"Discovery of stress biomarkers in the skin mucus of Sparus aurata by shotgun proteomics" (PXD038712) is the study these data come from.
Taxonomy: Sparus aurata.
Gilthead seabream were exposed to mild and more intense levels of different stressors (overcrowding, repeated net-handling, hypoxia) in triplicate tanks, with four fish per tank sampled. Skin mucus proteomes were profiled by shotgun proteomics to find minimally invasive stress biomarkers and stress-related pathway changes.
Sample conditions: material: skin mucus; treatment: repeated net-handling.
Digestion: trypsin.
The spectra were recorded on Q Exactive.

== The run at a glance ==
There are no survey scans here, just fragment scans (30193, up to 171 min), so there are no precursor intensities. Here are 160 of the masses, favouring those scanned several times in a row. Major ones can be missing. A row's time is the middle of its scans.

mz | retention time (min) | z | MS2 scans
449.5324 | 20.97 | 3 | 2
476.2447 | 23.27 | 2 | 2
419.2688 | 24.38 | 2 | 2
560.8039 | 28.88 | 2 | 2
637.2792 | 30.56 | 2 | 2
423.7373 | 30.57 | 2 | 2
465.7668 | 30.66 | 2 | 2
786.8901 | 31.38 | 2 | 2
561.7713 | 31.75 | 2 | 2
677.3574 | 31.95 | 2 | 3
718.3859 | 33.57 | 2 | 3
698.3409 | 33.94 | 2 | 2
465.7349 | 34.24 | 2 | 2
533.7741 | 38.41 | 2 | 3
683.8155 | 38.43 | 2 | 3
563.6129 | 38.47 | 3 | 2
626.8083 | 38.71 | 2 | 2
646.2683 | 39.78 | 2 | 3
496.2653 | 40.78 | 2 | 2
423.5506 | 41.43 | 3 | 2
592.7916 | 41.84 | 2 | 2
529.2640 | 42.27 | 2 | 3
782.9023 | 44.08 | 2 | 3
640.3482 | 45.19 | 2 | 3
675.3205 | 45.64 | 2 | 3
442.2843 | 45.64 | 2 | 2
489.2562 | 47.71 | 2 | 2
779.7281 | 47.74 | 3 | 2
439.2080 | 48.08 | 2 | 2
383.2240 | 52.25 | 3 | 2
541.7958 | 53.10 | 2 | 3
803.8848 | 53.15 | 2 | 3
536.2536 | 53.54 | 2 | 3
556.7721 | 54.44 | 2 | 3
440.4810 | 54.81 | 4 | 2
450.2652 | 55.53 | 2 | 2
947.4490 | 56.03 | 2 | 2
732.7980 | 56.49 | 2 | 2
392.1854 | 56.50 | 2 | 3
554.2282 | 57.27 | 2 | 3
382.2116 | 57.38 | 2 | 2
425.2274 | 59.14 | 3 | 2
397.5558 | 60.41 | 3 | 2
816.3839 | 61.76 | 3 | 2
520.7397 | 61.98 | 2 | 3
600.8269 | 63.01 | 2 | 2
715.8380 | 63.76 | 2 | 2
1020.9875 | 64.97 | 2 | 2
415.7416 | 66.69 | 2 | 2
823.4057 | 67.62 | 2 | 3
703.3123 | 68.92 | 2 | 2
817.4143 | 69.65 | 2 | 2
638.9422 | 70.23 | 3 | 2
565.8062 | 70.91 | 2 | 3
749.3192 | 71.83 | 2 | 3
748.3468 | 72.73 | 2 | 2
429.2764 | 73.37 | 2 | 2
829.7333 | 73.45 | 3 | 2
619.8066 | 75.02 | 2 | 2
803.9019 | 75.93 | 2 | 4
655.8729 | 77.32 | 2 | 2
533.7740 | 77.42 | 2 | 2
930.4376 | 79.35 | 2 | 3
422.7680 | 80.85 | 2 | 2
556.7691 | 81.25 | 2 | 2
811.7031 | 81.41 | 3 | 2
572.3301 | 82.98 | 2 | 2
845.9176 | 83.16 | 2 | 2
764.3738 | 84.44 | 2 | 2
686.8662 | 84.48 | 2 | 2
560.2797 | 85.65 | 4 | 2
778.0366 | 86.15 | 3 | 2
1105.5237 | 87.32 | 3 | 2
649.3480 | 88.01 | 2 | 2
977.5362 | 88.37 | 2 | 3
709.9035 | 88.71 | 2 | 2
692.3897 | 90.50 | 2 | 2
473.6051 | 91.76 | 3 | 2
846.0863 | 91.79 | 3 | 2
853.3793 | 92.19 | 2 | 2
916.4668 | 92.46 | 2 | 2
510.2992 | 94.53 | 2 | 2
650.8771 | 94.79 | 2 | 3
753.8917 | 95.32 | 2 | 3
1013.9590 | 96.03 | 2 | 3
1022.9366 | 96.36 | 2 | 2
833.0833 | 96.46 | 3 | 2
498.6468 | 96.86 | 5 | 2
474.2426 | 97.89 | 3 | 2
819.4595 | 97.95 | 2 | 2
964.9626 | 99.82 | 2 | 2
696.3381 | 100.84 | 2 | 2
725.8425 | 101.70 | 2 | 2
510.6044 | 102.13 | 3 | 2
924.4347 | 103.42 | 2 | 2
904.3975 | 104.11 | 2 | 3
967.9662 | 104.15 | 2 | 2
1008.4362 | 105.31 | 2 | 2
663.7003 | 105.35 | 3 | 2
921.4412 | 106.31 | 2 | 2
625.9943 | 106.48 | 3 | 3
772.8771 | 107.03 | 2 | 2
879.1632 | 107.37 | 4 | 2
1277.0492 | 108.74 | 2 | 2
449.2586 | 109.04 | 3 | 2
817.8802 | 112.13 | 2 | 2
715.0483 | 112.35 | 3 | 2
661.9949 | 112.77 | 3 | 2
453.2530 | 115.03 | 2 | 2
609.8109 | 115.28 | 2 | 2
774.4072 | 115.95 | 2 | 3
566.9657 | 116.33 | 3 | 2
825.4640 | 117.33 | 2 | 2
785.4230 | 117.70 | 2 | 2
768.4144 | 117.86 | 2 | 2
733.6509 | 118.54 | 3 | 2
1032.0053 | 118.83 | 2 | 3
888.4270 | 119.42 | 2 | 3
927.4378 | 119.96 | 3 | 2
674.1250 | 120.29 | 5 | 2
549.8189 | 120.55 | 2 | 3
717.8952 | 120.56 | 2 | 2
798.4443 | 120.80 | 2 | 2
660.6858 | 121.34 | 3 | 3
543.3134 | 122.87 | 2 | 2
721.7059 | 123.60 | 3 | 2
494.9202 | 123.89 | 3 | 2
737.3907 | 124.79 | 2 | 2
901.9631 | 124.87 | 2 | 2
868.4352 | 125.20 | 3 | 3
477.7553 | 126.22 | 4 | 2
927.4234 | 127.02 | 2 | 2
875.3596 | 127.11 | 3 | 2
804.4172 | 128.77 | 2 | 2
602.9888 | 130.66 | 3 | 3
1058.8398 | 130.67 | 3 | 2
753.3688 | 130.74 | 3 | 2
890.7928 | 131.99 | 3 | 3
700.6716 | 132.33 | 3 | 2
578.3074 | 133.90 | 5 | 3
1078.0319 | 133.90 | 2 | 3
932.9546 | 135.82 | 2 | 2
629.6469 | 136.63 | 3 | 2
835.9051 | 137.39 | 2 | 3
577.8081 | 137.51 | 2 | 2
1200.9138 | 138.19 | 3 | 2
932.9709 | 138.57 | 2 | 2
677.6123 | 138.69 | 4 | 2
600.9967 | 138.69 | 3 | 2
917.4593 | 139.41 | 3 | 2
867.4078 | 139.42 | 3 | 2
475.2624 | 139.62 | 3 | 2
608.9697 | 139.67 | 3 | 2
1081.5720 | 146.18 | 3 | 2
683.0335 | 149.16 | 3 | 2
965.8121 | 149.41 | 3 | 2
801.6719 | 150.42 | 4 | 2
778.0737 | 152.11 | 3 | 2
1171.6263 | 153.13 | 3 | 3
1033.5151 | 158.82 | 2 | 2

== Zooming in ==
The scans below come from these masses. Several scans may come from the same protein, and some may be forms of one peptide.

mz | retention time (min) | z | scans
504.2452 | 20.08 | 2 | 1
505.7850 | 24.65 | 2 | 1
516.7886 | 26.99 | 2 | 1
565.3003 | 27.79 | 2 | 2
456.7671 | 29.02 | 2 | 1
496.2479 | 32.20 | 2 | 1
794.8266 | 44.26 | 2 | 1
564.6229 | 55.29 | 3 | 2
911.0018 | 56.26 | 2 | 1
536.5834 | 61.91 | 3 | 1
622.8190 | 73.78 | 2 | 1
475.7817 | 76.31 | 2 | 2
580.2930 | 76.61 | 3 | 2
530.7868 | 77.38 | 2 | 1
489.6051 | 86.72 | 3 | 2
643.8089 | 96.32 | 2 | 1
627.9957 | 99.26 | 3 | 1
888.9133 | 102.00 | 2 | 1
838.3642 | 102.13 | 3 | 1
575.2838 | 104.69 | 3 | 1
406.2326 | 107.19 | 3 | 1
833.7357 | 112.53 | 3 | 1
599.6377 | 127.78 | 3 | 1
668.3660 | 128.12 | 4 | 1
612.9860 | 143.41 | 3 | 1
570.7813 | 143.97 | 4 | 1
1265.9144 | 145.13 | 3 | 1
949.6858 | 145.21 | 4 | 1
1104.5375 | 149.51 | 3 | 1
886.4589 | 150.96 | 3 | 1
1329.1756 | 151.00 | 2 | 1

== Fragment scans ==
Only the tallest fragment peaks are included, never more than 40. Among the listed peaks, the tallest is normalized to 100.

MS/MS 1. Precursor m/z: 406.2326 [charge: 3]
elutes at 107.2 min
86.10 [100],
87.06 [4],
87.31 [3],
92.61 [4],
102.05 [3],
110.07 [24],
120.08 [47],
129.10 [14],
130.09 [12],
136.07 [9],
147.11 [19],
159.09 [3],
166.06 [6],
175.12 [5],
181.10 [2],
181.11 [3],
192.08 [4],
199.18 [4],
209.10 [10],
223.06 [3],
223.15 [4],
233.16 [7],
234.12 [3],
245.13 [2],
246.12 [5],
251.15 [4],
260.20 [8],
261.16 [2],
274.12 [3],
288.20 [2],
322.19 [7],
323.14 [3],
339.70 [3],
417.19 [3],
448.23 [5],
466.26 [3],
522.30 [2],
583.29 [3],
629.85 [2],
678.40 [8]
Peak assignments:
imm. L/I: 86.10
imm. F: 120.08
imm. H: 110.07
y1: 147.11
y1-H2O: 129.10
y1-NH3: 130.09
internal AH: 209.10
y2: 260.20
b3: 322.19
internal IF-CO: 233.16
imm. N: 87.06
internal AHN: 323.14
internal AH-CO: 181.11
b5: 583.29
internal IF: 261.16
Proposed peptide: IAHNFNIFLK (probable, 90%)
Protein: Formin-like protein 13 (LOC115585609, A0A671U026)

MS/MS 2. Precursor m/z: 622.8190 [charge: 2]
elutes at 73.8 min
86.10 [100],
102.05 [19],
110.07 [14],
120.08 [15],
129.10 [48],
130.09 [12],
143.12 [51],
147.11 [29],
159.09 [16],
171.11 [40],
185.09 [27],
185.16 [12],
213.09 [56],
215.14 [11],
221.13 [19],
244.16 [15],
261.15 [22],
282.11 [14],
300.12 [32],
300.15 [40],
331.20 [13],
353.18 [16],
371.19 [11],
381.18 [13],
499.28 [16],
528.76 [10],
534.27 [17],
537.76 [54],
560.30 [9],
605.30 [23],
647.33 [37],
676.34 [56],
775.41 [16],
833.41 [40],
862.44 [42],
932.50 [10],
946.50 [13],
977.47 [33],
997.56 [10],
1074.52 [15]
Peak assignments:
imm. L/I: 86.10
internal PD: 213.09
y6: 676.34
y10 2+: 537.76
a2: 143.12
y1-H2O: 129.10
y8: 862.44
b2: 171.11
y9: 977.47
internal PDS: 300.12
y1: 147.11
internal PD-CO: 185.09
y5: 605.30
y2: 261.15
y4: 534.27
y7: 775.41
y10: 1074.52
internal PDS-H2O: 282.11
y1-NH3: 130.09
y10-H2O 2+: 528.76
Proposed peptide: GLPDSVAAC[Carbamidomethyl]LNK (confident, 99%)
Protein: UTP--glucose-1-phosphate uridylyltransferase (UGP2, A0A671TX71)

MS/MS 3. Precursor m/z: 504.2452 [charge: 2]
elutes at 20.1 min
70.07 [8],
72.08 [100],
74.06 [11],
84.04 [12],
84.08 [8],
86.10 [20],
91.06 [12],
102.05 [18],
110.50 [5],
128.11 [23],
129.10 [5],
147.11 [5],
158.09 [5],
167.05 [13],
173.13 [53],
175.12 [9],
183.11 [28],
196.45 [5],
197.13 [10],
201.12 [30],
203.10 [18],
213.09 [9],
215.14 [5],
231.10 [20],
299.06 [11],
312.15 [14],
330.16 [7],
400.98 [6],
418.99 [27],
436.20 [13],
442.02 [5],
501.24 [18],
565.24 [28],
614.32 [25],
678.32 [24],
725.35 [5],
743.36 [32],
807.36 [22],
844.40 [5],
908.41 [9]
Peak assignments:
imm. V: 72.08
a2: 173.13
y6-CH4SO: 743.36
b2: 201.12
b2-H2O: 183.11
y4: 565.24
y5-CH4SO: 614.32
y5: 678.32
y6: 807.36
imm. L/I: 86.10
internal TE: 231.10
y4-CH4SO: 501.24
internal TE-CO: 203.10
imm. E: 102.05
b3-H2O: 312.15
y3: 436.20
imm. E-H2O: 84.04
imm. T: 74.06
y1: 175.12
internal TE-H2O: 213.09
y7: 908.41
b3: 330.16
y1-NH3: 158.09
Proposed peptide: VTEIENM[Oxidation]R (confident, 99%)
Protein: Pre-mRNA-processing factor 39 (PRPF39, A0A671YNW2)

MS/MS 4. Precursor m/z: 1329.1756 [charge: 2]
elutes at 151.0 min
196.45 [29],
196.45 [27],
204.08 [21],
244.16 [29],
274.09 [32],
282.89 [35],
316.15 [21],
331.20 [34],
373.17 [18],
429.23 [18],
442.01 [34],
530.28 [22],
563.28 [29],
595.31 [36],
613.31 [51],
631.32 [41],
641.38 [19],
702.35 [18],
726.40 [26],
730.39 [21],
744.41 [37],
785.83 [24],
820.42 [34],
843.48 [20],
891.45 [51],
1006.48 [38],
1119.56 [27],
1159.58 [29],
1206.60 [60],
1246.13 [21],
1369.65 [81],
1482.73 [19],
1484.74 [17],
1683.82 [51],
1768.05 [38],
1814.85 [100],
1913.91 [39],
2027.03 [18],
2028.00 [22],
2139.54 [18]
Peak assignments:
y17: 1814.85
y13: 1369.65
y12: 1206.60
y9: 891.45
y16: 1683.82
b6-H2O: 613.31
b6: 631.32
y18: 1913.91
y10: 1006.48
b7: 744.41
y8: 820.42
y3: 331.20
y2: 244.16
y5: 563.28
y11: 1119.56
b7-H2O: 726.40
internal SDL: 316.15
b8: 843.48
y14: 1482.73
internal SDLL: 429.23
Proposed peptide: TTSDLLLVMSNLYSLDAGSLTMSPK (confident, 99%)
Protein: UTP--glucose-1-phosphate uridylyltransferase (UGP2, A0A671TX71)

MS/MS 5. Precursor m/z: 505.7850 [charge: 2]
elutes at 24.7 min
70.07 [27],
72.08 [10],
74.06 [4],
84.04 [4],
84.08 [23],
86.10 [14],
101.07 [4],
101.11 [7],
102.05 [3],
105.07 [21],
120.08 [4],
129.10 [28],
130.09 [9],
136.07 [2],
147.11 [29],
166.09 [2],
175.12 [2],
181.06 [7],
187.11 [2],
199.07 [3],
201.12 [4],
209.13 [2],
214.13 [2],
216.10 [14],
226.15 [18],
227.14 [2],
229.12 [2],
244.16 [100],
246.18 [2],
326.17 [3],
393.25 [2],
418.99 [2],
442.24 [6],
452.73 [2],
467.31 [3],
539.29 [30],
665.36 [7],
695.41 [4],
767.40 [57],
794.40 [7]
Peak assignments:
y2: 244.16
b7: 767.40
b5: 539.29
y1: 147.11
y1-H2O: 129.10
imm. P: 70.07
imm. K-NH3: 84.08
y2-H2O: 226.15
imm. L/I: 86.10
y1-NH3: 130.09
imm. K: 101.11
b4: 442.24
a2: 201.12
internal PID: 326.17
internal GR: 214.13
y2-NH3: 227.14
b2: 229.12
Proposed peptide: LDGRPIDPK (probable, 95%)
Protein: Heterogeneous nuclear ribonucleoprotein A/B (HNRNPAB, A0A671VL58)

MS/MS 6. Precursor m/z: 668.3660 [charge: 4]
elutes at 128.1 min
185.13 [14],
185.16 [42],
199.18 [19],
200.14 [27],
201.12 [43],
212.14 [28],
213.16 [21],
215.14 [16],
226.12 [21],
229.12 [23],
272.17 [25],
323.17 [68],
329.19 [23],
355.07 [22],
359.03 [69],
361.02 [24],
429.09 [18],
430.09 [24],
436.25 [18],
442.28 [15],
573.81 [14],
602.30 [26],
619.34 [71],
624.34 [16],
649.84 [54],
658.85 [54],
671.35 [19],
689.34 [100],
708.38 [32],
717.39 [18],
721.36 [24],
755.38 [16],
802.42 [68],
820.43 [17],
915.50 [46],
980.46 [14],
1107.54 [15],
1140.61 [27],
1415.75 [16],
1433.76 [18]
Peak assignments:
y6: 689.34
y11 2+: 619.34
internal PPQ: 323.17
y7: 802.42
b13-H2O 2+: 658.85
y8: 915.50
internal LS: 201.12
a2: 185.16
b14-H2O 2+: 708.38
y10: 1140.61
y5: 602.30
y2: 272.17
y3: 329.19
b2: 213.16
internal PQ: 226.12
internal PPQL: 436.25
b14 2+: 717.39
b14: 1433.76
b14-H2O: 1415.75
b12 2+: 624.34
y4: 442.28
b11 2+: 573.81
Proposed peptide: VLSTVHVHSSVTSVPPQLLSC[Carbamidomethyl]LGPR (confident, 99%)
Protein: Aminoacyl tRNA synthetase complex interacting multifunctional protein 2 (AIMP2, A0A671XE01)

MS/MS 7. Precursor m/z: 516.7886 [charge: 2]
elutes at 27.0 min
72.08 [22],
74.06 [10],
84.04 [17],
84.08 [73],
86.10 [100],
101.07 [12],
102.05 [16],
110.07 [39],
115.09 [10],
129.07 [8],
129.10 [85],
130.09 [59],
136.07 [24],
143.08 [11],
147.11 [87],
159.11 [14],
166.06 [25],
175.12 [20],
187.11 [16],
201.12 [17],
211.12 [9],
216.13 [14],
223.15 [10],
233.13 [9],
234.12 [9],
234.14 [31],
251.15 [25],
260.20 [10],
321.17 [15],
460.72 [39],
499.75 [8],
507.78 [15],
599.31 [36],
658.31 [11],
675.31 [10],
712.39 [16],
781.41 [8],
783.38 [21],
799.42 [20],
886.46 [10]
Peak assignments:
imm. L/I: 86.10
y1: 147.11
y1-H2O: 129.10
imm. K-NH3: 84.08
y1-NH3: 130.09
b5: 599.31
y2: 234.14
b7: 799.42
imm. E-H2O: 84.04
internal LS: 201.12
imm. E: 102.05
b6: 712.39
prec-H2O 2+: 507.78
y3: 321.17
y2-H2O: 216.13
y6-NH3: 675.31
b8: 886.46
b2-NH3: 211.12
b7-H2O: 781.41
Proposed peptide: ARLEELSSK (confident, 99%)
Protein: Poly [ADP-ribose] polymerase (PARP3, A0A671UE98)

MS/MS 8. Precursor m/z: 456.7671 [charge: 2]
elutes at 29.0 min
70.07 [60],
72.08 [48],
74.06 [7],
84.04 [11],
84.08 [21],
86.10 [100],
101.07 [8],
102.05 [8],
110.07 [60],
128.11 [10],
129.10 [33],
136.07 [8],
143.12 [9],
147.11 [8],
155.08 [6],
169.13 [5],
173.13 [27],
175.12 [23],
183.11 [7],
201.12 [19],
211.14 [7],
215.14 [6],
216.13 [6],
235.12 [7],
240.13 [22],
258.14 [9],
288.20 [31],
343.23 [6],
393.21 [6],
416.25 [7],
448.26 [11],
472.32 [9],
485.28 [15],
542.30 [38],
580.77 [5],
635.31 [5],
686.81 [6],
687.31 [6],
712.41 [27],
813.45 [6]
Peak assignments:
imm. L/I: 86.10
imm. P: 70.07
imm. V: 72.08
y6: 542.30
y8: 712.41
a2: 173.13
y1: 175.12
b3-H2O: 240.13
b2: 201.12
y5: 485.28
b3: 258.14
imm. T: 74.06
b2-H2O: 183.11
internal GP: 155.08
y9: 813.45
Proposed peptide: VTGIGPAAAR (confident, 99%)
Protein: DNA polymerase (POLB, A0A671YLY0)

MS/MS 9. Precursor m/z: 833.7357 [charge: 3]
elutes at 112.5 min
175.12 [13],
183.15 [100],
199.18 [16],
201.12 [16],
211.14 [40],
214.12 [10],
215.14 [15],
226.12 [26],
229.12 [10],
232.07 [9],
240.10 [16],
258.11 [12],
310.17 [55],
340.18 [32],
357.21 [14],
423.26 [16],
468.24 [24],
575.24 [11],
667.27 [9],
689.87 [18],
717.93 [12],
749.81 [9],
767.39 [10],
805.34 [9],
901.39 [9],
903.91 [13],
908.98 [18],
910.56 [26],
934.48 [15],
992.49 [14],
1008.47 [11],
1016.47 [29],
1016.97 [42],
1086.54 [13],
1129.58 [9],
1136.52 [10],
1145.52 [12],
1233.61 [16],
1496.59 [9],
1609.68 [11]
Peak assignments:
a2: 183.15
y2: 310.17
y17 2+ isotope: 1016.97
b2: 211.14
b3: 340.18
y17 2+: 1016.47
internal QP: 226.12
b4: 468.24
y10: 1233.61
y3: 423.26
internal EQ-H2O: 240.10
y9: 1086.54
y15 2+: 903.91
internal EQ: 258.11
internal PQFSD: 575.24
Proposed peptide: PIEQPQFSDSHFGNSEYLIYK (probable, 90%)
Protein: Poly [ADP-ribose] polymerase (PARP3, A0A671UE98)

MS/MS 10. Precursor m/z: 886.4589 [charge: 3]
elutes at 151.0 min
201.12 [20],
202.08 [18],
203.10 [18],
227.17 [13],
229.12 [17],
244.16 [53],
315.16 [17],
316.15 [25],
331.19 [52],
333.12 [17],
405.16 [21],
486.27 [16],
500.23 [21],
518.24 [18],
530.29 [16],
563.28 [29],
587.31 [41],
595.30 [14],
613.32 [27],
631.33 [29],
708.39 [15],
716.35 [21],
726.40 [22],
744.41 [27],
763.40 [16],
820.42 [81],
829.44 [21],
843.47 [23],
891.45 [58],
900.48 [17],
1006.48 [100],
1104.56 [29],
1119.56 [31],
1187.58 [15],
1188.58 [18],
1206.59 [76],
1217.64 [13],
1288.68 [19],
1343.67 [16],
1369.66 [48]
The same neutral mass as scan 4, in a different charge state and at about the same time. Recurring here: scan 4's y3, y5, y8, y9, y10, y11, y12 and y13.
Peak assignments:
y10: 1006.48
y8: 820.42
y12: 1206.59
y9: 891.45
y2: 244.16
y3: 331.19
y13: 1369.66
y11: 1119.56
y5: 563.28
b6: 631.33
b6-H2O: 613.32
b7: 744.41
internal SDL: 316.15
b8: 843.47
b7-H2O: 726.40
b4: 405.16
b5-H2O: 500.23
internal SL: 201.12
b12: 1288.68
y12-H2O: 1188.58
b2: 203.10
internal SN: 202.08
b5: 518.24
internal MSN: 333.12
internal SNL: 315.16
internal DL: 229.12
y7: 763.40
internal LL: 227.17
Proposed peptide: TTSDLLLVMSNLYSLDAGSLTMSPK (probable, 90%)
Protein: UTP--glucose-1-phosphate uridylyltransferase (UGP2, A0A671TX71)

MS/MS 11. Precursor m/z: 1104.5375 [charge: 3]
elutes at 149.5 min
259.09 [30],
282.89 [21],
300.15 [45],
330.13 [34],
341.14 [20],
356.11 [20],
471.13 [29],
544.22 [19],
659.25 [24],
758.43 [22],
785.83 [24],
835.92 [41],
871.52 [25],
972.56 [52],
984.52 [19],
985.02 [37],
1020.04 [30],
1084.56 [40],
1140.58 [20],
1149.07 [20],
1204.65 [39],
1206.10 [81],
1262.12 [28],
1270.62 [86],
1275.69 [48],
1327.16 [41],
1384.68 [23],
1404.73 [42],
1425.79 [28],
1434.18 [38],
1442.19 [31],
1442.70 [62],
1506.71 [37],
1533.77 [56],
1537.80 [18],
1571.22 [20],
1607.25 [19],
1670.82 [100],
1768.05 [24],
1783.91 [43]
Peak assignments:
y14: 1670.82
y22 2+: 1270.62
y21 2+: 1206.10
y13: 1533.77
y8: 972.56
y11: 1275.69
b3: 300.15
y15: 1783.91
y12: 1404.73
y14 2+: 835.92
y23 2+: 1327.16
y19 2+: 1084.56
y10: 1204.65
y26 2+: 1506.71
y17 2+ isotope: 985.02
internal AEE: 330.13
y25 2+: 1442.19
y18 2+: 1020.04
internal EE: 259.09
y22-NH3 2+: 1262.12
y7: 871.52
b6: 659.25
y24 2+: 1384.68
y6: 758.43
y27 2+: 1571.22
y20 2+: 1149.07
y17 2+: 984.52
b5: 544.22
Proposed peptide: VAEEDDLENEEAALLHEEATMTIEELLVR (confident, 99%)
Protein: Protein phosphatase 1G (PPM1G, A0A671YMP4)

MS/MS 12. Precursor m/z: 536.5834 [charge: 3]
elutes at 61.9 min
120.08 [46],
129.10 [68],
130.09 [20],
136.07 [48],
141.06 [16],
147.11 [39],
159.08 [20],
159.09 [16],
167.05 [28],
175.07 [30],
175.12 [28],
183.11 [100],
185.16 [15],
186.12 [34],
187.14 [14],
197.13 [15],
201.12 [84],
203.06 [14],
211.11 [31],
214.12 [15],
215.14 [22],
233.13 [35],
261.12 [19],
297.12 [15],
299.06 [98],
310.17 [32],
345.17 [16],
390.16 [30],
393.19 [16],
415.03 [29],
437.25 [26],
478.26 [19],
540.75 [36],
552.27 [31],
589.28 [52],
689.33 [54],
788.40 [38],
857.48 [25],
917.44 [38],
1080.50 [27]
Peak assignments:
a2: 201.12
y5: 689.33
y9 2+: 589.28
imm. Y: 136.07
y7: 917.44
y6: 788.40
y8 2+: 540.75
b2-H2O: 211.11
y4: 552.27
internal PYE: 390.16
y1: 175.12
y8: 1080.50
y3: 437.25
y5 2+: 345.17
Proposed peptide: EVDSPYEVHDYVR (confident, 99%)
Protein: GRB10 interacting GYF protein 2 (GIGYF2, A0A671Z0I3)

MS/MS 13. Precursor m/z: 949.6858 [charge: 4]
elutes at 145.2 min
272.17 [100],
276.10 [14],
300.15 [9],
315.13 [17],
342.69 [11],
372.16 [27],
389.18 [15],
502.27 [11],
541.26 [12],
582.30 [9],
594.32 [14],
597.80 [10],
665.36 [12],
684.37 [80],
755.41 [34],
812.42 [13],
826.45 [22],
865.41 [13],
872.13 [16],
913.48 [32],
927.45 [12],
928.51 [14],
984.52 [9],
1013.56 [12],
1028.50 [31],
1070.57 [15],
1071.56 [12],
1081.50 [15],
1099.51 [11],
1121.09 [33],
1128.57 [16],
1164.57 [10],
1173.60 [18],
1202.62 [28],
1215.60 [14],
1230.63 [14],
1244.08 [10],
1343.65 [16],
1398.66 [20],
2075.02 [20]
Peak assignments:
y6: 684.37
y7: 755.41
y9: 913.48
y8: 826.45
b13: 1398.66
y12: 1128.57
y14: 1343.65
b10-H2O: 1081.50
y13: 1215.60
b8: 865.41
y6 2+: 342.69
b10: 1099.51
internal LAD: 300.15
y10: 984.52
b5: 582.30
Proposed peptide: NPWLAGPEFSLADIAC[Carbamidomethyl]YC[Carbamidomethyl]C[Carbamidomethyl]VQQSGSASAAPANVQR (probable, 90%)
Protein: Aminoacyl tRNA synthetase complex interacting multifunctional protein 2 (AIMP2, A0A671XE01)

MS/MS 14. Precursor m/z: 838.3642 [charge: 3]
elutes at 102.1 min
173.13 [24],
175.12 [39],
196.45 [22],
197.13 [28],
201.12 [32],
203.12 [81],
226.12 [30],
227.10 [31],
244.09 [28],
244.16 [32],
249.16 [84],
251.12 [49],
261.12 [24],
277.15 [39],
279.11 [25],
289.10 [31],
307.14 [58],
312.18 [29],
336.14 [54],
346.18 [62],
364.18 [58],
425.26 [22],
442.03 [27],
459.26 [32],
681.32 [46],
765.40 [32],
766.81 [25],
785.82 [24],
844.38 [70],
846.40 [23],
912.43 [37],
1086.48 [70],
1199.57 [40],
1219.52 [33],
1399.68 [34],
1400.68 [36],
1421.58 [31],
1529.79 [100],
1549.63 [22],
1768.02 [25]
Peak assignments:
b3: 336.14
a2: 251.12
y1: 175.12
y9: 1219.52
y11: 1421.58
y2: 312.18
y12-NH3 2+: 766.81
b2: 279.11
y6: 846.40
y3: 425.26
y12: 1549.63
Proposed peptide: FMGVC[Carbamidomethyl]QLQQSDEDEEEYLHR (probable, 90%)
Protein: DNA polymerase (POLB, A0A671YLY0)

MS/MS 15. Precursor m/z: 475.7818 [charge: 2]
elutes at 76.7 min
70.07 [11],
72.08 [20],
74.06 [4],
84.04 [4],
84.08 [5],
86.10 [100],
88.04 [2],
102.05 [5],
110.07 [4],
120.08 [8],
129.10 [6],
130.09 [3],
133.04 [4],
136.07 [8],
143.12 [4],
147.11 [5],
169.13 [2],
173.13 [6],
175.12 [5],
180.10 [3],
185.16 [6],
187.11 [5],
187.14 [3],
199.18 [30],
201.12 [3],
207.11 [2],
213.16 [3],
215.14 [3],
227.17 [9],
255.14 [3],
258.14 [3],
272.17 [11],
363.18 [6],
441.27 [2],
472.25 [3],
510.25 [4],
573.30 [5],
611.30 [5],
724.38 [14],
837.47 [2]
Peak assignments:
imm. L/I: 86.10
a2: 199.18
y6: 724.38
b2: 227.17
imm. F: 120.08
y1-H2O: 129.10
y3: 363.18
y1: 147.11
imm. E: 102.05
y5: 611.30
imm. K-NH3: 84.08
imm. T: 74.06
y4: 510.25
imm. E-H2O: 84.04
y1-NH3: 130.09
internal LT: 215.14
internal LT-CO: 187.14
y2-H2O: 258.14
y7: 837.47
Proposed peptide: IILTFSEK (confident, 99%)
Protein: Amine oxidase (LOC115589981, A0A671U7Z9)

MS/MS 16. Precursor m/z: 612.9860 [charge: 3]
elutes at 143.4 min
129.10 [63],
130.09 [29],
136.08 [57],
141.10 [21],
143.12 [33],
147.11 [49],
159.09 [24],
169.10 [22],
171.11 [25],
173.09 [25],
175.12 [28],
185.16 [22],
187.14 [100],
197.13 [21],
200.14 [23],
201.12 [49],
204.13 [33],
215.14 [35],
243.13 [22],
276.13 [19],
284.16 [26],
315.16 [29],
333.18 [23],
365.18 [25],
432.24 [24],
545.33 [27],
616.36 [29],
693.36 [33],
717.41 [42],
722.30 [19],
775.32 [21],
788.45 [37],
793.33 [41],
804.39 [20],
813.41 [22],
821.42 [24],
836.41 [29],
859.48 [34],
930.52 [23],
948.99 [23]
Peak assignments: no assignments
Proposed peptide: no reliable match

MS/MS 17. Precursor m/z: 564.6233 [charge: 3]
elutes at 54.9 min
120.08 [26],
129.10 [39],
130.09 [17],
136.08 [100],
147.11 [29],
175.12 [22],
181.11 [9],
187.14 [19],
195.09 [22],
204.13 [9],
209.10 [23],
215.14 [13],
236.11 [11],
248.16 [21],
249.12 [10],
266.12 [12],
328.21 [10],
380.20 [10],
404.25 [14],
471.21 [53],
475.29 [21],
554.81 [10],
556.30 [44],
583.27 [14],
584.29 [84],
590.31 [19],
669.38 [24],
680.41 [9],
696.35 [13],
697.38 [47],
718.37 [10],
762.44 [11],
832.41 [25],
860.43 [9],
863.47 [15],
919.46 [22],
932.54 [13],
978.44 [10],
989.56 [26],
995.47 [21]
Peak assignments:
imm. Y: 136.08
b5: 584.29
b4: 471.21
b6: 697.38
a5: 556.30
y1-H2O: 129.10
y1: 147.11
y8: 832.41
a6: 669.38
y5: 475.29
y2: 248.16
y9: 995.47
y6: 590.31
y1-NH3: 130.09
y4: 404.25
b4 2+: 236.11
y7: 718.37
y9-NH3: 978.44
b7: 860.43
Proposed peptide: RGPC[Carbamidomethyl]IIYNQDAGVTK (confident, 99%)
Protein: Ribosomal protein L4 (RPL4, A0A671VF19)

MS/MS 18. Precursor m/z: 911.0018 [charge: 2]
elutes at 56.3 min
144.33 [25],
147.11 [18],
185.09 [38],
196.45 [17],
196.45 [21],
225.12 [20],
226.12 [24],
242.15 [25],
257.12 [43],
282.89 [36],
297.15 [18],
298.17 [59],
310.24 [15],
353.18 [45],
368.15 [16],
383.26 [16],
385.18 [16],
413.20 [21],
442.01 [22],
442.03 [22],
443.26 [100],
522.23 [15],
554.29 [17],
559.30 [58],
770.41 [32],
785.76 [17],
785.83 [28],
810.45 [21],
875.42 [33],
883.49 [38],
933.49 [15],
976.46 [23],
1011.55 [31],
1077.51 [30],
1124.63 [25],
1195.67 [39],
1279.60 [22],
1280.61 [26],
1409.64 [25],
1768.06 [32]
Peak assignments:
y4: 443.26
b3-NH3: 353.18
y11: 1195.67
y8: 883.49
y7: 770.41
y9: 1011.55
y10: 1124.63
b2: 242.15
b7: 810.45
b2-NH3: 225.12
y1: 147.11
internal PQA: 297.15
y5-NH3: 554.29
internal QQQ: 385.18
Proposed peptide: LQQQQALQLAQQPQAK (confident, 99%)
Protein: GRB10 interacting GYF protein 2 (GIGYF2, A0A671Z0I3)

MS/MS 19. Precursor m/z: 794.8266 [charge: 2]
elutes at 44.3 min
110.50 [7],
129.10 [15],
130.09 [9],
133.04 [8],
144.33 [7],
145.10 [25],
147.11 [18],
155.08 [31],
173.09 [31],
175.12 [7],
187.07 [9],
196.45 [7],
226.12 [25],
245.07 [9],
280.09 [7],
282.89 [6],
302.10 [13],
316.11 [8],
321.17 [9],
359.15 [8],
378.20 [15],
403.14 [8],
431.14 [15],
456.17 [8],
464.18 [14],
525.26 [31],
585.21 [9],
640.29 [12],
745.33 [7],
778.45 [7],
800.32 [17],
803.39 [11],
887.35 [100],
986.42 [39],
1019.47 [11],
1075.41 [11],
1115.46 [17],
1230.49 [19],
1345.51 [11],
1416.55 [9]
Peak assignments:
y8: 887.35
y9: 986.42
y5: 525.26
b2: 173.09
b2-H2O: 155.08
b3-H2O: 226.12
a2: 145.10
y11: 1230.49
y1: 147.11
y10: 1115.46
y7: 800.32
y1-H2O: 129.10
internal ADDE: 431.14
y4: 378.20
internal ADD: 302.10
y6: 640.29
y12: 1345.51
y13: 1416.55
internal AD: 187.07
internal DE: 245.07
y3: 321.17
y1-NH3: 130.09
b6-H2O: 585.21
b5-H2O: 456.17
imm. C(cam): 133.04
internal TADD: 403.14
b4: 359.15
Proposed peptide: ATADDEVSC[Carbamidomethyl]DFGSSK (confident, 99%)
Protein: Solute carrier family 25 member 3 (SLC25A3, A0A671V716)

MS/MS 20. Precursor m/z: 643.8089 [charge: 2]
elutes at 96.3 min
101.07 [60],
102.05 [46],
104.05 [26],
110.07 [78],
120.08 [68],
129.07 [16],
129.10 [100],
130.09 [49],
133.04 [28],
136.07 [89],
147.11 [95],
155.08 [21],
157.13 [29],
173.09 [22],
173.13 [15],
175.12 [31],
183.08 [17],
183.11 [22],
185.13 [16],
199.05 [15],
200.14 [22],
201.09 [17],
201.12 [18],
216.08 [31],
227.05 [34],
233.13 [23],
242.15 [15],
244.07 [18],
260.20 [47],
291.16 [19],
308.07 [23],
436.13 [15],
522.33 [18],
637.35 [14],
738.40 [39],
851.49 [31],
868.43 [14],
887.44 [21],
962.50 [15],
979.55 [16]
Peak assignments:
y1-H2O: 129.10
y1: 147.11
imm. Y: 136.07
imm. Q: 101.07
y1-NH3: 130.09
y2: 260.20
y6: 738.40
y7: 851.49
a1: 133.04
imm. M: 104.05
b2: 308.07
y4: 522.33
b2-CH4SO: 244.07
y8: 979.55
y8-NH3: 962.50
b3: 436.13
y5: 637.35
Proposed peptide: C[Carbamidomethyl]M[Oxidation]QLTDYVIK (confident, 99%)
Protein: Large ribosomal subunit protein eL14 (RPL14, A0A671UJY1)

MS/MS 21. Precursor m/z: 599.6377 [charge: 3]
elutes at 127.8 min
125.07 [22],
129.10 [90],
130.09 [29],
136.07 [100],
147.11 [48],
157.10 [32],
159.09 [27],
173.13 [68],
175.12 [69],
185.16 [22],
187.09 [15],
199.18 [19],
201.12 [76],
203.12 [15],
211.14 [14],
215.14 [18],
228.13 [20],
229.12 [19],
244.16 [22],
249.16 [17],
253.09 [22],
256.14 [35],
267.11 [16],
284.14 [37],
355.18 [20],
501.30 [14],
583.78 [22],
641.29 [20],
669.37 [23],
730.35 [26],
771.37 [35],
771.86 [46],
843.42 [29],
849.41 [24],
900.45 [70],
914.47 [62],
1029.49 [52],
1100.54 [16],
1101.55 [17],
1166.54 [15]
Peak assignments:
imm. Y: 136.07
a2: 129.10
internal LS: 201.12
y8: 900.45
y1: 175.12
internal LS-CO: 173.13
y9: 1029.49
y13 2+: 771.37
b2: 157.10
y7: 843.42
b14 2+: 730.35
y15 2+: 849.41
y10 2+: 583.78
internal DH: 253.09
y11 2+: 641.29
internal LD: 229.12
internal TL: 215.14
internal HE: 267.11
y10: 1166.54
Proposed peptide: VGVFLDHEGGTLSFYR (confident, 99%)
Protein: B30.2/SPRY domain-containing protein (A0A671Y345)

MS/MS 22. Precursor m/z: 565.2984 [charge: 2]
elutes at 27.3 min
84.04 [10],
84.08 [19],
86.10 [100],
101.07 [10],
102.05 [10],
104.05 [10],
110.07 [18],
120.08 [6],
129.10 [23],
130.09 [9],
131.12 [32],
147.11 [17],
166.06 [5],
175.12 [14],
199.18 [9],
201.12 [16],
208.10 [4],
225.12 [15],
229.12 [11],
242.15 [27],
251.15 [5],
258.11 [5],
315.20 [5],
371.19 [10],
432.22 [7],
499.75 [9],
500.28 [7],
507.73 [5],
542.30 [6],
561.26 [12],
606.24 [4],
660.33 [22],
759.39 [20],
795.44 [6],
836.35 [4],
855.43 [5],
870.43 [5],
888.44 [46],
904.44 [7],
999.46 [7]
Peak assignments:
imm. L/I: 86.10
y7: 888.44
b2: 242.15
y5: 660.33
y6: 759.39
internal EV-CO: 201.12
b2-NH3: 225.12
y1: 175.12
y4: 561.26
internal EV: 229.12
b3: 371.19
imm. E-H2O: 84.04
imm. E: 102.05
imm. Q: 101.07
y8-H2O 2+: 499.75
y8-NH3: 999.46
y3: 432.22
y7-H2O: 870.43
internal QE: 258.11
Proposed peptide: LQEVVEQER (confident, 99%)
Protein: Replication factor C subunit 2 (RFC2, A0A671YX02)

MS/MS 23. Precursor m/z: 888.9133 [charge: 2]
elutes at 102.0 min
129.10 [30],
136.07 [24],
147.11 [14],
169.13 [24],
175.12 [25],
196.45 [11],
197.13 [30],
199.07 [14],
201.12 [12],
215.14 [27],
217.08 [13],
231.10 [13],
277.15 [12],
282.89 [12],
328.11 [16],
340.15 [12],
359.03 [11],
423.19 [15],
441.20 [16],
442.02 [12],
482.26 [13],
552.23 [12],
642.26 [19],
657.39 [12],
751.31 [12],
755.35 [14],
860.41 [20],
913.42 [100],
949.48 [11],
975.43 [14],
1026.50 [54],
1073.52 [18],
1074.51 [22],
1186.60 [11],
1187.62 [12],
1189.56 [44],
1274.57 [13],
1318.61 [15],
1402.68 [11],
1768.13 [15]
Peak assignments:
y8: 913.42
y9: 1026.50
y10: 1189.56
a2: 215.14
y1: 175.12
imm. Y: 136.07
y5: 642.26
b4-H2O: 441.20
y11: 1318.61
y6: 755.35
internal DT-H2O: 199.07
internal DT: 217.08
internal TE: 231.10
b3-H2O: 340.15
internal YI: 277.15
b6: 751.31
Proposed peptide: EIDTEYIGTIC[Carbamidomethyl]GSYR (confident, 99%)
Protein: DNA polymerase (POLB, A0A671YLY0)
Looks chimeric with: LMQSELNVEEVVNDR, charge 2, m/z 887.93; its peaks: y7 860.41, y9 1073.52, y10 1186.60, y12 1402.68

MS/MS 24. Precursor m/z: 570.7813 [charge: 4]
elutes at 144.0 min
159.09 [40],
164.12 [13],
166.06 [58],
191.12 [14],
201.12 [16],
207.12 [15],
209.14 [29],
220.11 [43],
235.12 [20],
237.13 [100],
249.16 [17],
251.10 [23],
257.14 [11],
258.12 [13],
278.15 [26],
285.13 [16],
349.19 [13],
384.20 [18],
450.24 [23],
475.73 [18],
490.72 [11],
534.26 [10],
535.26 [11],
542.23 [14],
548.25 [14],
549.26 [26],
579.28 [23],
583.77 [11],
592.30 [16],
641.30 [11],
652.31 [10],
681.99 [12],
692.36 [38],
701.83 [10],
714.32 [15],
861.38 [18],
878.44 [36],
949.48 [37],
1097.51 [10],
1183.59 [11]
Peak assignments:
b2: 237.13
imm. W: 159.09
y6: 692.36
y8: 949.48
y7: 878.44
a2: 209.14
b10 2+: 549.26
y2: 278.15
y5: 579.28
y4: 450.24
internal PH: 235.12
b3: 384.20
b9 2+: 475.73
y10 2+: 592.30
internal HF: 285.13
internal PH-CO: 207.12
internal AW: 258.12
y3: 349.19
y18 3+: 681.99
b6: 641.30
y9-NH3 2+: 535.26
internal HF-CO: 257.14
y10: 1183.59
b10: 1097.51
b13 2+: 701.83
Proposed peptide: VHFAGEHTAFPHAWIETAMK (confident, 99%)
Protein: Amine oxidase (LOC115589981, A0A671U7Z9)

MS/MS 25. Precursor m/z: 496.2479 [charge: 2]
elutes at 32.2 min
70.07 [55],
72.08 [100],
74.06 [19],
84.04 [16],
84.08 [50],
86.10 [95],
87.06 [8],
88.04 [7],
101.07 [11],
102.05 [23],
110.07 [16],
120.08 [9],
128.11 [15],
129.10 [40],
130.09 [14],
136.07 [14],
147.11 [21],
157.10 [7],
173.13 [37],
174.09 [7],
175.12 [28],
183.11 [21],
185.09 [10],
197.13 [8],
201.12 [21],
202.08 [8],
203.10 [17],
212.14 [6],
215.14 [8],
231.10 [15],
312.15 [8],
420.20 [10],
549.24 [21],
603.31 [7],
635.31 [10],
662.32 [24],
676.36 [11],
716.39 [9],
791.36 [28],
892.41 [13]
Relative to scan 3, the neutral mass is about 15.99 Da lighter. Recurring here: that scan's b2 and y1. Shifted by that mass: scan 3's y3 to 420.20, y4 to 549.24, y5 to 662.32, y6 to 791.36, y7 to 892.41.
Peak assignments:
imm. V: 72.08
imm. L/I: 86.10
a2: 173.13
y6: 791.36
y1: 175.12
y5: 662.32
imm. E: 102.05
y4: 549.24
b2-H2O: 183.11
b2: 201.12
imm. T: 74.06
internal TE-CO: 203.10
imm. E-H2O: 84.04
internal TE: 231.10
y7: 892.41
y3: 420.20
imm. N: 87.06
b3-H2O: 312.15
Proposed peptide: VTEIENMR (confident, 99%)
Protein: Pre-mRNA-processing factor 39 (PRPF39, A0A671YNW2)

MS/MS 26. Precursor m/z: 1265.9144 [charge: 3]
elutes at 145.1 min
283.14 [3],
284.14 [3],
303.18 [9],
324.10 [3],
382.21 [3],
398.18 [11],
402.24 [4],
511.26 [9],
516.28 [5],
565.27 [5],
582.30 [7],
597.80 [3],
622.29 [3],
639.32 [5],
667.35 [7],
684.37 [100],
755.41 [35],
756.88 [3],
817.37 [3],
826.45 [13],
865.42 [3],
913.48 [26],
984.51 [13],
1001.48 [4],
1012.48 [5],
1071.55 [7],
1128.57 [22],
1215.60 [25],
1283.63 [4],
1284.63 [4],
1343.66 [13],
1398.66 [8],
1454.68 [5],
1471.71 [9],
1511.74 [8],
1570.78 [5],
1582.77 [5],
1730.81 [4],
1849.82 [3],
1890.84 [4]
Same neutral mass as scan 13, in a different charge state and at about the same time. The peaks in common include that scan's y6, y7, y8, y9, y10, y12, y13 and y14.
Peak assignments:
y6: 684.37
y7: 755.41
y9: 913.48
y13: 1215.60
y12: 1128.57
y14: 1343.66
y10: 984.51
y8: 826.45
b3: 398.18
y2: 303.18
y15: 1471.71
b4: 511.26
b13: 1398.66
b14: 1511.74
b5: 582.30
y11: 1071.55
y6-NH3: 667.35
y4: 516.28
b9: 1012.48
b5-NH3: 565.27
y15-NH3: 1454.68
b15: 1582.77
b6: 639.32
y16: 1570.78
y3: 402.24
y17: 1730.81
y18: 1890.84
b12 isotope: 1284.63
b12: 1283.63
b6-NH3: 622.29
internal PW: 284.14
internal PAN: 283.14
b8: 865.42
internal C[Carbamidomethyl]Y: 324.10
internal PANV: 382.21
Proposed peptide: NPWLAGPEFSLADIAC[Carbamidomethyl]YC[Carbamidomethyl]C[Carbamidomethyl]VQQSGSASAAPANVQR (confident, 99%)
Protein: Aminoacyl tRNA synthetase complex interacting multifunctional protein 2 (AIMP2, A0A671XE01)

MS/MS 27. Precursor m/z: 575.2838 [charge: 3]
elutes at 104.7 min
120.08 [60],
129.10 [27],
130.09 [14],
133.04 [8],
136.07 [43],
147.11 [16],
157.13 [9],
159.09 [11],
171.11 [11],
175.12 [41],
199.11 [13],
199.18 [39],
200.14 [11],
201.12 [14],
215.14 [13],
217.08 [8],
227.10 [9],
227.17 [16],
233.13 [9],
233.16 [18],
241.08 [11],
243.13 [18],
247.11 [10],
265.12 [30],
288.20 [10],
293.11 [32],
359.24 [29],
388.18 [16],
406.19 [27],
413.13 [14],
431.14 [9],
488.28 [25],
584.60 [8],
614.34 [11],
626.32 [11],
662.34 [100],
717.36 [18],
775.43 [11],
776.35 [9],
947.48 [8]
Peak assignments:
y6: 662.34
imm. Y: 136.07
y1: 175.12
internal LI-CO: 199.18
b2: 293.11
a2: 265.12
y3: 359.24
b3: 406.19
y4: 488.28
internal IE: 243.13
b3-H2O: 388.18
internal LI: 227.17
internal LS: 201.12
internal IE-CO: 215.14
y7: 775.43
y2: 288.20
internal EEGD: 431.14
y9: 947.48
internal SE: 217.08
Proposed peptide: EYLIEEGDLSSEAIR (confident, 99%)
Protein: Amine oxidase (LOC115589981, A0A671U7Z9)

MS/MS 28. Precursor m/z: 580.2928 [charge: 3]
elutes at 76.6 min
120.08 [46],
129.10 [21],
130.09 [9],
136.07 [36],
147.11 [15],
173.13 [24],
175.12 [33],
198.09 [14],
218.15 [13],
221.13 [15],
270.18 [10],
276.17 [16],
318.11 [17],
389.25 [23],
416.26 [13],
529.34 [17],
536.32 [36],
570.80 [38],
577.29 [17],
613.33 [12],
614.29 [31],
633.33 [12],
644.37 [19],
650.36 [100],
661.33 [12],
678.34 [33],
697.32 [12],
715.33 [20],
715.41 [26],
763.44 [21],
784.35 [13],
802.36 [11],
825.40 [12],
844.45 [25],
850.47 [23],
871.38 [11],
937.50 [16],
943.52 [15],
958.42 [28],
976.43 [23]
Peak assignments:
y5: 650.36
imm. F: 120.08
y4: 536.32
y1: 175.12
b5: 614.29
b9-H2O: 958.42
y3: 389.25
b9: 976.43
y7: 850.47
y6: 763.44
b6: 715.33
y8: 937.50
y2: 276.17
b7-H2O: 784.35
b6-H2O: 697.32
y5-NH3: 633.33
b8-H2O: 871.38
b7: 802.36
Proposed peptide: IRNDDTSSSINFLTR (confident, 99%)
Protein: DNA polymerase (POLB, A0A671YLY0)
Looks chimeric with: QSVEADIAGLR, charge 2, m/z 579.81; its peaks: y4 416.26, y5 529.34, y6 644.37, y7 715.41, y8 844.45, y9 943.52

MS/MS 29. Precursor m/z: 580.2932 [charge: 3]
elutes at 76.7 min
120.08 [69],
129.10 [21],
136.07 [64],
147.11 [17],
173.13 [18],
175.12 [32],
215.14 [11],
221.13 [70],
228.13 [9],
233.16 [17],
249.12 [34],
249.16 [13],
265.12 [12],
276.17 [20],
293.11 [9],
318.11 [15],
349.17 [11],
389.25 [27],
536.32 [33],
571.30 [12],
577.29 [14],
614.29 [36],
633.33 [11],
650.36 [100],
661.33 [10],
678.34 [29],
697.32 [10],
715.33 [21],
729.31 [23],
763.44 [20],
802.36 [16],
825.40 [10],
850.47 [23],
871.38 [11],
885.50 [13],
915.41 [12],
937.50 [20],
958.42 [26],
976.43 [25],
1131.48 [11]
Same precursor as scan 28 and at about the same time. Shared peaks include scan 28's y1, y2, y3, y4, y5, y6, y7 and y8.
Peak assignments:
y5: 650.36
imm. F: 120.08
b5: 614.29
y4: 536.32
y1: 175.12
y3: 389.25
b9-H2O: 958.42
b9: 976.43
y7: 850.47
b6: 715.33
y6: 763.44
y8: 937.50
y2: 276.17
b7: 802.36
y5-NH3: 633.33
b8-H2O: 871.38
internal LT: 215.14
b6-H2O 2+: 349.17
b6-H2O: 697.32
internal IN: 228.13
Proposed peptide: IRNDDTSSSINFLTR (confident, 99%)
Protein: DNA polymerase (POLB, A0A671YLY0)

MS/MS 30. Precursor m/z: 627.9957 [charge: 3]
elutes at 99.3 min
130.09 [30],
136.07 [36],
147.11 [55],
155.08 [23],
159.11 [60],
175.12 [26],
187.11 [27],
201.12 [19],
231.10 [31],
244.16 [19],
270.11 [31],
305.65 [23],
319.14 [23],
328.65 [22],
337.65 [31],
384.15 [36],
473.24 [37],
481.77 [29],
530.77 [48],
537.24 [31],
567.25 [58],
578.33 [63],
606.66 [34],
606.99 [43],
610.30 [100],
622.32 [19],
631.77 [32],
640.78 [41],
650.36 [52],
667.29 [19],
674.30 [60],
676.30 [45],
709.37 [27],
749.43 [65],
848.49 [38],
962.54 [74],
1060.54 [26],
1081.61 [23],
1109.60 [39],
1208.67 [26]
Peak assignments:
y5-CH4SO: 610.30
b9: 962.54
b7: 749.43
y5: 674.30
b6: 650.36
prec-CH4SO 3+ isotope: 606.99
b10: 1109.60
b8: 848.49
y4-CH4SO: 473.24
prec-CH4SO 3+: 606.66
y5 2+: 337.65
y4: 537.24
b9 2+: 481.77
y6-CH4SO: 709.37
y1: 175.12
b11: 1208.67
y5-CH4SO 2+: 305.65
a10: 1081.61
y5-H2O 2+: 328.65
prec-NH3 3+: 622.32
Proposed peptide: APIRPDVVNFVHTNM[Oxidation]R (confident, 99%)
Protein: Ribosomal protein L4 (RPL4, A0A671VF19)

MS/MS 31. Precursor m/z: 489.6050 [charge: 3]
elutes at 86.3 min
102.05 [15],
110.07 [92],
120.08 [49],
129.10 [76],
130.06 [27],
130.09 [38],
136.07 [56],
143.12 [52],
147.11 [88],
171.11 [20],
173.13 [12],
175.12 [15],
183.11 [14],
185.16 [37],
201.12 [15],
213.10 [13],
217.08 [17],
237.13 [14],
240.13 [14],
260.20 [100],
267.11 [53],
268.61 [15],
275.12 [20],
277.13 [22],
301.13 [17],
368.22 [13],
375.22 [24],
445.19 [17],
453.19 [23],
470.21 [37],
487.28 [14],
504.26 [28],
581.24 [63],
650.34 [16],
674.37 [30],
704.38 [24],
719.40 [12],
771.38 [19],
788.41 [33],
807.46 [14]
Peak assignments:
y2: 260.20
imm. H: 110.07
y1: 147.11
y1-H2O: 129.10
imm. Y: 136.07
y1-NH3: 130.09
a2: 185.16
y3: 375.22
y6: 704.38
internal SELD: 445.19
b5: 650.34
imm. E: 102.05
b4: 487.28
Proposed peptide: IVHHYISELDIK (confident, 99%)
Protein: Amine oxidase (LOC115589981, A0A671U7Z9)
Looks chimeric with: HEWQVNGLEDLK, charge 3, m/z 489.91; its peaks: b2 267.11, b3 453.19, y4 504.26, b4 581.24, y6 674.37, y7 788.41

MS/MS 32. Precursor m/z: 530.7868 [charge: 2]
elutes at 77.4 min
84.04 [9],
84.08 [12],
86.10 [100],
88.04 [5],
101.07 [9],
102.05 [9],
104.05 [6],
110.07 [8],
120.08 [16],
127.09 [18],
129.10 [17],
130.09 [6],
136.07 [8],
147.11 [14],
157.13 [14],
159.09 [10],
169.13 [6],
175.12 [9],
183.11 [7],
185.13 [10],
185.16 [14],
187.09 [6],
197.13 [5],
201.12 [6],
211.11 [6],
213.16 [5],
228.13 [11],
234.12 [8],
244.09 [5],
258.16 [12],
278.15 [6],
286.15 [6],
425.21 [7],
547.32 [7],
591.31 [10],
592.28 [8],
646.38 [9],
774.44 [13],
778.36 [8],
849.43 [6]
Peak assignments:
imm. L/I: 86.10
y1-H2O: 129.10
y1: 147.11
imm. K-NH3: 84.08
b2: 228.13
y5: 591.31
imm. E-H2O: 84.04
imm. E: 102.05
b2-NH3: 211.11
y2: 278.15
imm. M: 104.05
y1-NH3: 130.09
imm. D: 88.04
Proposed peptide: LNEIVDVMK (confident, 99%)
Protein: RWD domain-containing protein 1 (RWDD1, A0A671U2V9)

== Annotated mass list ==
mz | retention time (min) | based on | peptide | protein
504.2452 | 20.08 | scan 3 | VTEIENM[Oxidation]R | PRPF39
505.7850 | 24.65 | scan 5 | LDGRPIDPK | HNRNPAB
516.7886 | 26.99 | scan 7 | ARLEELSSK | PARP3
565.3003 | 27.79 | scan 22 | LQEVVEQER | RFC2
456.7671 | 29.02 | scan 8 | VTGIGPAAAR | POLB
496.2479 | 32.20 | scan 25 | VTEIENMR | PRPF39
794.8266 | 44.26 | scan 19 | ATADDEVSC[Carbamidomethyl]DFGSSK | SLC25A3
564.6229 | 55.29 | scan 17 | RGPC[Carbamidomethyl]IIYNQDAGVTK | RPL4
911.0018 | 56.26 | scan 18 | LQQQQALQLAQQPQAK | GIGYF2
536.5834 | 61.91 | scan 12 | EVDSPYEVHDYVR | GIGYF2
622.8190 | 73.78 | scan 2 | GLPDSVAAC[Carbamidomethyl]LNK | UGP2
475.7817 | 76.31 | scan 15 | IILTFSEK | Amine oxidase (A0A671U7Z9)
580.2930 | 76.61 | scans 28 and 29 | IRNDDTSSSINFLTR | POLB
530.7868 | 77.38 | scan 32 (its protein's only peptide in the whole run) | LNEIVDVMK | RWDD1 (rests on one peptide)
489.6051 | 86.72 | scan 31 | IVHHYISELDIK | Amine oxidase (A0A671U7Z9)
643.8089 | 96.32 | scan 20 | C[Carbamidomethyl]M[Oxidation]QLTDYVIK | RPL14
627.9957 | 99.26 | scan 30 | APIRPDVVNFVHTNM[Oxidation]R | RPL4
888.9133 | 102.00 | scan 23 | EIDTEYIGTIC[Carbamidomethyl]GSYR | POLB
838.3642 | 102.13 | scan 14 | FMGVC[Carbamidomethyl]QLQQSDEDEEEYLHR | POLB
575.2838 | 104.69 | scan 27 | EYLIEEGDLSSEAIR | Amine oxidase (A0A671U7Z9)
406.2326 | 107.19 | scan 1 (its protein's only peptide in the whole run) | IAHNFNIFLK | Formin-like protein 13 (A0A671U026) (rests on one peptide)
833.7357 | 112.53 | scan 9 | PIEQPQFSDSHFGNSEYLIYK | PARP3
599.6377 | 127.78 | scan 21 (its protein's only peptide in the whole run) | VGVFLDHEGGTLSFYR | B30.2/SPRY domain-containing protein (A0A671Y345) (rests on one peptide)
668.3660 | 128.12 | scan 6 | VLSTVHVHSSVTSVPPQLLSC[Carbamidomethyl]LGPR | AIMP2
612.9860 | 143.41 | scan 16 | unlabelled | -
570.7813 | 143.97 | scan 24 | VHFAGEHTAFPHAWIETAMK | Amine oxidase (A0A671U7Z9)
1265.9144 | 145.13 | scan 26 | NPWLAGPEFSLADIAC[Carbamidomethyl]YC[Carbamidomethyl]C[Carbamidomethyl]VQQSGSASAAPANVQR | AIMP2
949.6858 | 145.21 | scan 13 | NPWLAGPEFSLADIAC[Carbamidomethyl]YC[Carbamidomethyl]C[Carbamidomethyl]VQQSGSASAAPANVQR | AIMP2
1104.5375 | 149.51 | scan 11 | VAEEDDLENEEAALLHEEATMTIEELLVR | PPM1G
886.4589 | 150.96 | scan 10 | TTSDLLLVMSNLYSLDAGSLTMSPK | UGP2
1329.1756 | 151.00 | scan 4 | TTSDLLLVMSNLYSLDAGSLTMSPK | UGP2

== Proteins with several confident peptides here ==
- Scans 2, 4 and 10: 2 peptides of UTP--glucose-1-phosphate uridylyltransferase (UGP2, A0A671TX71). These scans cover residues 96-107 and 397-421 of its 508 residues.
- Scans 6, 13 and 26: 2 peptides of Aminoacyl tRNA synthetase complex interacting multifunctional protein 2 (AIMP2, A0A671XE01). These scans cover residues 150-174 and 270-304 of its 323 residues.
- Scans 7 and 9: 2 peptides of Poly [ADP-ribose] polymerase (PARP3, A0A671UE98). These scans cover residues 260-268 and 510-530 of its 545 residues.
- Scans 8, 14, 23, 28 and 29: 4 peptides of DNA polymerase (POLB, A0A671YLY0). These scans cover residues 88-112, 168-182 and 235-254 of its 336 residues.
- Scans 12 and 18: 2 peptides of GRB10 interacting GYF protein 2 (GIGYF2, A0A671Z0I3). These scans cover residues 1035-1050 and 1228-1240 of its 1353 residues.
- Scans 15, 24, 27 and 31: 4 peptides of Amine oxidase (LOC115589981, A0A671U7Z9). These scans cover residues 138-149, 228-242, 370-377 and 495-514 of its 542 residues.
- Scans 17 and 30: 2 peptides of Ribosomal protein L4 (RPL4, A0A671VF19). These scans cover residues 30-45 and 205-219 of its 376 residues.